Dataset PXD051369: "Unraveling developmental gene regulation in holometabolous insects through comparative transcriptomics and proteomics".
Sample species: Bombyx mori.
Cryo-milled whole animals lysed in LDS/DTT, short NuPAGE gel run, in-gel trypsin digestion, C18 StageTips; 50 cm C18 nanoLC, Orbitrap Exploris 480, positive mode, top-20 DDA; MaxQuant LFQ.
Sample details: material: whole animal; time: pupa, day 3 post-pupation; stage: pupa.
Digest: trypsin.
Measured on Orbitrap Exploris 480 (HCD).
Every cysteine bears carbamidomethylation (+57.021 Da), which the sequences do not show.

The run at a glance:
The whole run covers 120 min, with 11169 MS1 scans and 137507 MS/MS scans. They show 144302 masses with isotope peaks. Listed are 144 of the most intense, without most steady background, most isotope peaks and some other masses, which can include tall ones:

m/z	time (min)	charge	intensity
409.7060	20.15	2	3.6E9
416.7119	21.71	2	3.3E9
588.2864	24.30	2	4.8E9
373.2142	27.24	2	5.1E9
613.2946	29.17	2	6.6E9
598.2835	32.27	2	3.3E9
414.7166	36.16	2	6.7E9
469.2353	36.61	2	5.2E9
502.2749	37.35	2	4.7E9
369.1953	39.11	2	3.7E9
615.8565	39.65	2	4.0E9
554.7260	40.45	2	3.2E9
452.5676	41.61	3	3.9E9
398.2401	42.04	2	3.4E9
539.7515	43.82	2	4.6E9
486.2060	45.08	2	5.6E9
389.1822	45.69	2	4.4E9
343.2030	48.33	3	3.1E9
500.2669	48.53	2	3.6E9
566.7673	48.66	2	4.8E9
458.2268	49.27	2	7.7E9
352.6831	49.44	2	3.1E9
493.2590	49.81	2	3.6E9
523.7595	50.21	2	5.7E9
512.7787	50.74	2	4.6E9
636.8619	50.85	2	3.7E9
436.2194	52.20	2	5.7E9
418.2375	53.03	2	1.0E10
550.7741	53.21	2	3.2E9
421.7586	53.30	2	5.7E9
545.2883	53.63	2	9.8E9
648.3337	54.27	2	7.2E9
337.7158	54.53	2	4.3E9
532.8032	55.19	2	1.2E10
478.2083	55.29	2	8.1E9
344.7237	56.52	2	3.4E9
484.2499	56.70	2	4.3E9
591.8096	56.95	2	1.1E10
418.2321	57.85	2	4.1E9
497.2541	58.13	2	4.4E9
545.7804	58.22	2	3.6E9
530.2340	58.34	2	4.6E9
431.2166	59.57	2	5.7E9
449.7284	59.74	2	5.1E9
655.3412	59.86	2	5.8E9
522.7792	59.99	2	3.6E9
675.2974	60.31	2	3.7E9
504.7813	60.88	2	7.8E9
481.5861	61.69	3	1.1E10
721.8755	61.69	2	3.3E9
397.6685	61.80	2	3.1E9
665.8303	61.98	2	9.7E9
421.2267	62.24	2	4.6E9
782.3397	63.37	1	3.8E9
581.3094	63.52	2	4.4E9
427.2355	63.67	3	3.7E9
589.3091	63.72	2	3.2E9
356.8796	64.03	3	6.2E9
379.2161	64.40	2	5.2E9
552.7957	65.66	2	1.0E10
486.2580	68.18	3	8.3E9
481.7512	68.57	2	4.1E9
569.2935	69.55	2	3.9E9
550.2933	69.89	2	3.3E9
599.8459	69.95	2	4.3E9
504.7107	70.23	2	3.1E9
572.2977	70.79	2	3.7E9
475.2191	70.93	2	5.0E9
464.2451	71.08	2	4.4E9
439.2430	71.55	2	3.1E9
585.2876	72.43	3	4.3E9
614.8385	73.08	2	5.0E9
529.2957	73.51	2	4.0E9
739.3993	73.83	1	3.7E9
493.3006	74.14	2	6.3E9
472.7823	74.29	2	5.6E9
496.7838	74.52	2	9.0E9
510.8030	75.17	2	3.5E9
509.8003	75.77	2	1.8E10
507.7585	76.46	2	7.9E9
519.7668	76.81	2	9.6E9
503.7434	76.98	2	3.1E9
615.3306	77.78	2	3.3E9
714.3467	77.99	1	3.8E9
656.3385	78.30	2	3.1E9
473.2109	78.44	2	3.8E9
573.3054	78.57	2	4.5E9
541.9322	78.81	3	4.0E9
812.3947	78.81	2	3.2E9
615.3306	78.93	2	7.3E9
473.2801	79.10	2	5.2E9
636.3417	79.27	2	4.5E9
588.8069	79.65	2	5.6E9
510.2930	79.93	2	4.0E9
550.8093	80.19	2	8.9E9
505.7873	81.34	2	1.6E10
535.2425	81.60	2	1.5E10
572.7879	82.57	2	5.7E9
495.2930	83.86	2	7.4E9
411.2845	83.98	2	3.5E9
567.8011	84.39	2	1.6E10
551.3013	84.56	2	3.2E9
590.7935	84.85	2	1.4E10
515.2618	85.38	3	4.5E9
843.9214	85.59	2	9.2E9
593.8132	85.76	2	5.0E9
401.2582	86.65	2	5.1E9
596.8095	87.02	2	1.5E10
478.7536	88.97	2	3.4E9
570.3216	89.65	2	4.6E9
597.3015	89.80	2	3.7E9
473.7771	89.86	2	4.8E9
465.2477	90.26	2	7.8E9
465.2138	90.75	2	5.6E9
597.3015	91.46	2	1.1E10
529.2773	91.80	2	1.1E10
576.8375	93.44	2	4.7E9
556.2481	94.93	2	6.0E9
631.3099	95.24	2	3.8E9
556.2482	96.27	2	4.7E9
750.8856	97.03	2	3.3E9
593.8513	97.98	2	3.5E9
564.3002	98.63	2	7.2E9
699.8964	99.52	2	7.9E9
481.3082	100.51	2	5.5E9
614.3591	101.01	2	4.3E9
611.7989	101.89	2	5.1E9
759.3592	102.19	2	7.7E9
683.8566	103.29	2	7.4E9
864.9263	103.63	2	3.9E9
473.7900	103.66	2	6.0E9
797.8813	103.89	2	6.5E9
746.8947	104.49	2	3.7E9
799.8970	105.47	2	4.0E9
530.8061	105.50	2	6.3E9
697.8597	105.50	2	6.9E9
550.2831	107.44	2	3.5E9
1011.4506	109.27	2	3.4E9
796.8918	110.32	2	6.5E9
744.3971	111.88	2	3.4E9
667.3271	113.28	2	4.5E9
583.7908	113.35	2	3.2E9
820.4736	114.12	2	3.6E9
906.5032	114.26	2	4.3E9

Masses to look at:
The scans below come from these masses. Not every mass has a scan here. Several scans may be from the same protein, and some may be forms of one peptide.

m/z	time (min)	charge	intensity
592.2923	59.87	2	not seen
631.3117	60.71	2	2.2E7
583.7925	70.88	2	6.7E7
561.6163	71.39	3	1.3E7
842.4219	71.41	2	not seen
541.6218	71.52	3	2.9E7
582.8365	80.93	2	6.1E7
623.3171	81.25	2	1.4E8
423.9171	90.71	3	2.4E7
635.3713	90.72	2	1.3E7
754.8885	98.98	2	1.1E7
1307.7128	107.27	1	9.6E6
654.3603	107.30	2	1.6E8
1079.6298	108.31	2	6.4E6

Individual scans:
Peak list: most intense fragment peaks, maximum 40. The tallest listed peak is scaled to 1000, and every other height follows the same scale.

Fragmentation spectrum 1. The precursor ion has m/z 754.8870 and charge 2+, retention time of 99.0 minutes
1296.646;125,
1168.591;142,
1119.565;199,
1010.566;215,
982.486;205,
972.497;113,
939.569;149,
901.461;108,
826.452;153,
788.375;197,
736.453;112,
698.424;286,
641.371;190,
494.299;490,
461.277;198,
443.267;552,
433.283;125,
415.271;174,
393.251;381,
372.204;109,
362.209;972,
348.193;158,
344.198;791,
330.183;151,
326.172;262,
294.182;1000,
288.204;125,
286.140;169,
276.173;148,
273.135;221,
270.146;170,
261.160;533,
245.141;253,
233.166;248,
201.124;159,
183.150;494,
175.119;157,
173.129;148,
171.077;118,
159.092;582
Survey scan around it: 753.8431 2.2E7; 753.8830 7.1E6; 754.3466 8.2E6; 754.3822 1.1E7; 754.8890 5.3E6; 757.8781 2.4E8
Top candidate: [+42.0106]-VAGASVSYLTDDLR [35%]
Source protein: Neprilysin-2 (692506, A0A8R2C805), if the peptide is right
Fragment annotation:
982.486,y8
270.146,b3
175.119,y1
1168.591,y10
288.204,y2
1296.646,y12

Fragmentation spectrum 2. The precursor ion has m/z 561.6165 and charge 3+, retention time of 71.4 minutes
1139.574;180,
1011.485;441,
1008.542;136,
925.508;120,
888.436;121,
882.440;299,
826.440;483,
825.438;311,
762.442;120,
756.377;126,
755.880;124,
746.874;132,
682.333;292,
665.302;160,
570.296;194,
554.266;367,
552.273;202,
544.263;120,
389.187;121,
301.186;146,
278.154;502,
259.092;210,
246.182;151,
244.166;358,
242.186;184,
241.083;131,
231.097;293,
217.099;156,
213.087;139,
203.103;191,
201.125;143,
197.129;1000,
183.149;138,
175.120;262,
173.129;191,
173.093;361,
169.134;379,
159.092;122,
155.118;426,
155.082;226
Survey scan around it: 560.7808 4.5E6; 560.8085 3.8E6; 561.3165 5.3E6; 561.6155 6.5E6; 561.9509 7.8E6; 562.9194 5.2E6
Top candidate: ATEELKESLQFEMK [99%]
Source protein: Neprilysin-2 (692506, A0A8R2C805)
Fragment annotation:
278.154,y2
1011.485,y8
554.266,y4
173.093,b2
882.440,y7
155.082,b2-H2O
570.296,y9++
1139.574,y9
665.302,y5-NH3
746.874,y12-H2O++
756.377,y12++ iso1
755.880,y12++
389.187,y3-H2O
888.436,b8
544.263,b5

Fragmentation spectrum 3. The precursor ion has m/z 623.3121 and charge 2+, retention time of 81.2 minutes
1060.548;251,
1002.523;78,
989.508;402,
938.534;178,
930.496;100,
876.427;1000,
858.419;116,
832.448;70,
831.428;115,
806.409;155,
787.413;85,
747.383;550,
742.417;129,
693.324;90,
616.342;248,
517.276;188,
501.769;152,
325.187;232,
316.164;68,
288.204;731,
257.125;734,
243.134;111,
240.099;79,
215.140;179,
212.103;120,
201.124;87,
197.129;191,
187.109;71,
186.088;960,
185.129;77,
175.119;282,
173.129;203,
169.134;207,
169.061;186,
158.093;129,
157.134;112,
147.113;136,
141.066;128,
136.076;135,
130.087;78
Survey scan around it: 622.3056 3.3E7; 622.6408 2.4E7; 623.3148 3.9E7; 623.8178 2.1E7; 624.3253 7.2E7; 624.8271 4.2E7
Top candidate: ANALEMVNDIR [90%]
Source protein: Neprilysin-2 (692506, A0A8R2C805)
Fragment annotation:
876.427,y7
186.088,b2
257.125,b3
288.204,y2
747.383,y6
989.508,y8
175.119,y1
1060.548,y9
616.342,y5
517.276,y4
169.061,b2-NH3
215.140,int(LE-CO)
158.093,a2
858.419,y7-H2O
157.134,int(AL-CO)
243.134,int(LE)
240.099,b3-NH3
185.129,int(AL)

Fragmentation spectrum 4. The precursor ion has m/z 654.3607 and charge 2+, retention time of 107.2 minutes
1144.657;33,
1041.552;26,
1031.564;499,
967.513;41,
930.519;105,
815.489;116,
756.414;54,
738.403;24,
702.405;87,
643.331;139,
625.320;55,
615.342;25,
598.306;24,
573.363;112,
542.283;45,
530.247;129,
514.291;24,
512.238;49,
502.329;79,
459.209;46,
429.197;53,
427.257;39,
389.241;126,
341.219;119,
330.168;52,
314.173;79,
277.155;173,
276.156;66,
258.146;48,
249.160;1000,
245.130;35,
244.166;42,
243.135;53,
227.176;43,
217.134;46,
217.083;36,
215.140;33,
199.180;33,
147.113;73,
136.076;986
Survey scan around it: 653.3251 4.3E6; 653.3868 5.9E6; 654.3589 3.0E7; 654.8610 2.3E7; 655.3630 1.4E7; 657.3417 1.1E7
Top candidate: YITDLEALLEK [99%]
Source protein: Neprilysin-2 (692506, A0A8R2C805)
Fragment annotation:
249.160,a2
136.076,imm. Y
1031.564,y9
277.155,b2
389.241,y3
815.489,y7
573.363,y5
930.519,y8
702.405,y6
502.329,y4
314.173,int(LEA)
147.113,y1
276.156,y2
429.197,int(DLEA)
243.135,int(LE)
330.168,int(ITD)
258.146,y2-H2O
459.209,int(TDLE)
227.176,int(LL)
427.257,int(LEAL)
217.083,int(TD)
199.180,int(LL-CO)
215.140,int(IT)
1144.657,y10

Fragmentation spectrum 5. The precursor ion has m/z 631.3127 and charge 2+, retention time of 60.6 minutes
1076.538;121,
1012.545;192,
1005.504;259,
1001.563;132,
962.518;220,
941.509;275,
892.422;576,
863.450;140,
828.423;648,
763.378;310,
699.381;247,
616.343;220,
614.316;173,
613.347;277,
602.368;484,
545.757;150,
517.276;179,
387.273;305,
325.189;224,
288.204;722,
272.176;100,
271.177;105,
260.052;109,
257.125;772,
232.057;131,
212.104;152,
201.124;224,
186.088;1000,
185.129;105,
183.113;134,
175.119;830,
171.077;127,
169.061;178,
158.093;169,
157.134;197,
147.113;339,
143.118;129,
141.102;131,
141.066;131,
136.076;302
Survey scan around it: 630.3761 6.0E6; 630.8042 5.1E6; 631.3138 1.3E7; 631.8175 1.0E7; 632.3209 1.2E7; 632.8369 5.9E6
Compared with scan 3, this peptide measures about 16.00 Da heavier. Shared peaks include scan 3's b2, b3, y1, y2, y4 and y5. Shifted by that mass: that scan's y6 to 763.378, y7 to 892.422, y8 to 1005.504, y9 to 1076.538.
Top candidate: ANALEM[+15.9949]VNDIR [99%]
Source protein: Neprilysin-2 (692506, A0A8R2C805)
Fragment annotation:
186.088,b2
175.119,y1
257.125,b3
288.204,y2
828.423,y7-CH4SO
892.422,y7
763.378,y6
941.509,y8-CH4SO
1005.504,y8
699.381,y6-CH4SO
616.343,y5
157.134,int(AL-CO)
1012.545,y9-CH4SO
517.276,y4
169.061,b2-NH3
158.093,a2
1076.538,y9
271.177,y2-NH3
185.129,int(AL)

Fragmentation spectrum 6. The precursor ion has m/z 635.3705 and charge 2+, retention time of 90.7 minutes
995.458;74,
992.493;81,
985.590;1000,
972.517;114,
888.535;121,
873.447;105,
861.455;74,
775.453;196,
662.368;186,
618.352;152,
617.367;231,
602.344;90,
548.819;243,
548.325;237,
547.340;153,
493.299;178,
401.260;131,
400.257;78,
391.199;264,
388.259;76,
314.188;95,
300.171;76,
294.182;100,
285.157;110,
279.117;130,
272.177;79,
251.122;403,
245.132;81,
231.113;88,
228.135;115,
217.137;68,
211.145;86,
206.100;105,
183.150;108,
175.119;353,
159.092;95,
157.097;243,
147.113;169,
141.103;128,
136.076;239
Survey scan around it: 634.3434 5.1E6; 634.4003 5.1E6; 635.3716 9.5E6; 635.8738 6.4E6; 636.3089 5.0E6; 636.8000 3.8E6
Top candidate: GVQPLLDMLKR [99%]
Source protein: Neprilysin-2 (692506, A0A8R2C805)
Fragment annotation:
985.590,y8
175.119,y1
548.819,y9-NH3++
157.097,b2
775.453,y6
662.368,y5
493.299,y8++
547.340,y4
888.535,y7
228.135,int(VQ)
285.157,b3
183.150,int(PL-CO)
211.145,int(PL)
245.132,int(ML)
217.137,int(ML-CO)

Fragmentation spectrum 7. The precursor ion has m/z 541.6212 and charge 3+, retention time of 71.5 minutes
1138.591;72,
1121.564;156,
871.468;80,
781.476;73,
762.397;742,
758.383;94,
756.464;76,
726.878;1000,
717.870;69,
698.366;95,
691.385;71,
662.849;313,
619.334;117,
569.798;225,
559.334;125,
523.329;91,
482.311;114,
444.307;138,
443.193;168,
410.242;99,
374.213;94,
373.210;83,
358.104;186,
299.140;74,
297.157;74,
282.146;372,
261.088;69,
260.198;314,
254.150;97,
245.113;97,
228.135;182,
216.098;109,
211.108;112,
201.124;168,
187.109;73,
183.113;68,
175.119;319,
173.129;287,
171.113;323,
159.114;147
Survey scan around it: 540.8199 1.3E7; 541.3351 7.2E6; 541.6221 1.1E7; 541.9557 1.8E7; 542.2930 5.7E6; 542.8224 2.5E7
Top candidate: VAGASVSYLTDDLRR [99%]
Source protein: Neprilysin-2 (692506, A0A8R2C805)
Fragment annotation:
726.878,y13++
762.397,y14++
171.113,b2
175.119,y1
662.849,y11++
569.798,y9++
228.135,b3
1121.564,y9-NH3
159.114,int(SV-CO)
444.307,y3
559.334,y4
619.334,y10++
216.098,int(GAS)
698.366,y12++
758.383,y6-NH3
871.468,y7-NH3
187.109,int(SV)
1138.591,y9
717.870,y13-H2O++

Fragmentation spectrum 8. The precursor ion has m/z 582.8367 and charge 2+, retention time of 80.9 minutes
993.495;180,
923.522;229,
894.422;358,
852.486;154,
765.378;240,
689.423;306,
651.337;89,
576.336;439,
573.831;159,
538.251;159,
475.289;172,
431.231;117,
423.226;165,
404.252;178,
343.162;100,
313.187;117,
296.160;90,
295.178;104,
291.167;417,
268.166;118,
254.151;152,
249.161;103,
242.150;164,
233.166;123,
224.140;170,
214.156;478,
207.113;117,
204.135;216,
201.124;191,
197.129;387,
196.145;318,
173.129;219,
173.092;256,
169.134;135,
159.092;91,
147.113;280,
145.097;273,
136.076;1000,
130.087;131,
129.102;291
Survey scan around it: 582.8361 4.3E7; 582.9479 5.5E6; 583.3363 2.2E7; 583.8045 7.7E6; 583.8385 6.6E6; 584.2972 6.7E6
Top candidate: QLAYITALSGK [99%]
Source protein: Neprilysin-2 (692506, A0A8R2C805)
Fragment annotation:
136.076,imm. Y
214.156,a2
576.336,y6
291.167,y3
689.423,y7
129.102,y1-H2O
147.113,y1
145.097,int(TA-CO)
173.092,int(TA)
923.522,y9
173.129,int(LS-CO)
204.135,y2
201.124,int(LS)
404.252,y4
475.289,y5
224.140,b2-H2O
242.150,b2
573.831,prec-H2O++
852.486,y8
130.087,y1-NH3
313.187,b3
295.178,b3-H2O
296.160,b3-NH3

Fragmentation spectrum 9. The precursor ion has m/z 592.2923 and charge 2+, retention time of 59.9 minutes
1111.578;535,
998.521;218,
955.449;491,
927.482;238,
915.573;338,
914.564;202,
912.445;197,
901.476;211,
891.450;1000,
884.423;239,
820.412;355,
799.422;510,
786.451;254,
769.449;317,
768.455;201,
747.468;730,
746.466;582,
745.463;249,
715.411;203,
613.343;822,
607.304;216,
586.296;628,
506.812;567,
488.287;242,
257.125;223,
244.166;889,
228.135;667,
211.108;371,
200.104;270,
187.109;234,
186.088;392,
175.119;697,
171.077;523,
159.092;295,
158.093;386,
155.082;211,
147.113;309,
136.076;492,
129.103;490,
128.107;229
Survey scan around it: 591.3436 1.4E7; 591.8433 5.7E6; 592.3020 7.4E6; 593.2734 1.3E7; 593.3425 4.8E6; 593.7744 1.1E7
Top candidate: VQANYVM[+15.9949]WR with an M+1 precursor [80%] or VQANYVMW[+15.9949]R with an M+1 precursor [15%]
Same sequence; the site is what is uncertain.
Source protein: Neprilysin-2 (692506, A0A8R2C805)
Fragment annotation under the best match:
891.450,y7-CH4SO
175.119,y1
228.135,b2
136.076,imm. Y
955.449,y7
158.093,y1-NH3
211.108,b2-NH3
820.412,y6-CH4SO
159.092,imm. W
607.304,y4

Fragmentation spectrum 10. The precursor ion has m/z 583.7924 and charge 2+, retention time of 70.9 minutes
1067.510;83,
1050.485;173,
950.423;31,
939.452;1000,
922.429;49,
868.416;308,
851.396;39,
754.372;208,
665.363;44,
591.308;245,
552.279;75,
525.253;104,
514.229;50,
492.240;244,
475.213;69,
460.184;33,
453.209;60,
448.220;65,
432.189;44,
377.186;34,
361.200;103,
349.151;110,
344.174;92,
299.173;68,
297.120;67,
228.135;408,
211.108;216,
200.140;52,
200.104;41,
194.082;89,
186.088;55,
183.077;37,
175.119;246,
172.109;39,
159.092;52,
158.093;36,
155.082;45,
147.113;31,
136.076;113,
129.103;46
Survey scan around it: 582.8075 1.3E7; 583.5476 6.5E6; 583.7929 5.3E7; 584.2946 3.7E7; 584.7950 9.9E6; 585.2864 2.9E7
Top candidate: VQANYVMWR [99%]
Source protein: Neprilysin-2 (692506, A0A8R2C805)
Fragment annotation:
939.452,y7
228.135,b2
868.416,y6
175.119,y1
591.308,y4
492.240,y3
211.108,b2-NH3
754.372,y5
1050.485,y8-NH3
136.076,imm. Y
349.151,int(ANY)
361.200,y2
344.174,y2-NH3
1067.510,y8
475.213,y3-NH3
299.173,b3
448.220,int(ANYV)
186.088,int(AN)
200.140,a2
159.092,imm. W
922.429,y7-NH3
200.104,int(QA)
172.109,int(QA-CO)
851.396,y6-NH3
158.093,y1-NH3
377.186,int(NYV)

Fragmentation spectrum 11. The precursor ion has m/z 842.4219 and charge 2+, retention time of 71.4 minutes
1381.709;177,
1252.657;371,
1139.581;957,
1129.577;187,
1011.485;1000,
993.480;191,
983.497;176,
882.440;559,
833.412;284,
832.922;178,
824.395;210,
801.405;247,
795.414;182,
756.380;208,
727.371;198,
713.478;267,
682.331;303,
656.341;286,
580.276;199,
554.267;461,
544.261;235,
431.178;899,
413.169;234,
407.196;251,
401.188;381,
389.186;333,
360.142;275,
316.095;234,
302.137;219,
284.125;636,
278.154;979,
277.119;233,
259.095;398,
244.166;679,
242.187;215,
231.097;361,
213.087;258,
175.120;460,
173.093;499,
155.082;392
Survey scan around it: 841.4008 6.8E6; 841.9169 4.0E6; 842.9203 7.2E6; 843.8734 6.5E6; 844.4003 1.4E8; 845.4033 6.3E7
Top candidate: ATEELKESLQFEMK with an M+1 precursor [99%]
Source protein: Neprilysin-2 (692506, A0A8R2C805)
Fragment annotation:
1011.485,y8
278.154,y2
1139.581,y9
431.178,b4
284.125,b3-H2O
882.440,y7
173.093,b2
554.267,y4
259.095,int(EE)
155.082,b2-H2O
1252.657,y10
231.097,int(TE)
389.186,y3-H2O
682.331,y5
833.412,prec-NH3++
360.142,int(TEE)
213.087,int(TE-H2O)
407.196,y3
801.405,b7
544.261,b5
413.169,b4-H2O
277.119,int(FE)
302.137,b3
242.187,int(LK)
993.480,y8-H2O
1129.577,b10
795.414,y6
832.922,prec-H2O++
1381.709,y11

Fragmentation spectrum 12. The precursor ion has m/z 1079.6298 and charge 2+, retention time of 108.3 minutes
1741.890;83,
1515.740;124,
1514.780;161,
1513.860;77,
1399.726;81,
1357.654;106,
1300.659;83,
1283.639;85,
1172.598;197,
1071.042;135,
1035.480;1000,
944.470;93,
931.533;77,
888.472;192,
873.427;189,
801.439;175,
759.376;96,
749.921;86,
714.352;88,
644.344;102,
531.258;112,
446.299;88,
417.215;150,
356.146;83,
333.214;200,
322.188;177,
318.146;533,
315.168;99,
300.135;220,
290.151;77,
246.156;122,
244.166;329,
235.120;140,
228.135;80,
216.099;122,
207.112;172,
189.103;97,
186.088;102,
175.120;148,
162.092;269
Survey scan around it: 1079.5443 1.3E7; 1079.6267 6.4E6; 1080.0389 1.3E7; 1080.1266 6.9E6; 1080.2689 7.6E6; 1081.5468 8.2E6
Top candidate: LLAPHITVDVNELTIVSVPK [40%] or EIVSVFLISLLVFRTQHR with an M+1 precursor [20%] or VNVIHARQQVRSPVTNIAR [15%]
The evidence is split between these peptides.
Source protein: Neprilysin-2 (692506, A0A8R2C805), if the peptide is right
Fragment annotation under the best match:
244.166,y2
749.921,b14-H2O++
1513.860,y14

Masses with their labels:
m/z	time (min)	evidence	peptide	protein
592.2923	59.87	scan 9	VQANYVM[+15.9949]WR with an M+1 precursor (site uncertain)	Neprilysin-2 (A0A8R2C805)
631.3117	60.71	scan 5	ANALEM[+15.9949]VNDIR	Neprilysin-2 (A0A8R2C805)
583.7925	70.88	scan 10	VQANYVMWR	Neprilysin-2 (A0A8R2C805)
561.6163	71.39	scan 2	ATEELKESLQFEMK	Neprilysin-2 (A0A8R2C805)
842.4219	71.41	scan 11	ATEELKESLQFEMK with an M+1 precursor	Neprilysin-2 (A0A8R2C805)
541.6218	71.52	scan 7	VAGASVSYLTDDLRR	Neprilysin-2 (A0A8R2C805)
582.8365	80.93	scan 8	QLAYITALSGK	Neprilysin-2 (A0A8R2C805)
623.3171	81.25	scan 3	ANALEMVNDIR	Neprilysin-2 (A0A8R2C805)
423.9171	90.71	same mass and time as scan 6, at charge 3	GVQPLLDMLKR	Neprilysin-2 (A0A8R2C805)
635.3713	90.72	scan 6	GVQPLLDMLKR	Neprilysin-2 (A0A8R2C805)
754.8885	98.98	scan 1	[+42.0106]-VAGASVSYLTDDLR (only a guess)	Neprilysin-2 (A0A8R2C805), if the peptide is right
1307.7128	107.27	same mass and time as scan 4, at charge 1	YITDLEALLEK	Neprilysin-2 (A0A8R2C805)
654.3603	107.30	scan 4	YITDLEALLEK	Neprilysin-2 (A0A8R2C805)
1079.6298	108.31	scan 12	LLAPHITVDVNELTIVSVPK (only a guess)	Neprilysin-2 (A0A8R2C805), if the peptide is right

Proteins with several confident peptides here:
- Scans 2, 3, 4, 5, 6, 7, 8, 9, 10 and 11: 7 peptides of Neprilysin-2 (692506, A0A8R2C805). These scans cover residues 210-220, 317-330, 392-402, 407-430, 432-442 and 479-489 of its 792 residues. Scans 1 and 12 may belong here too.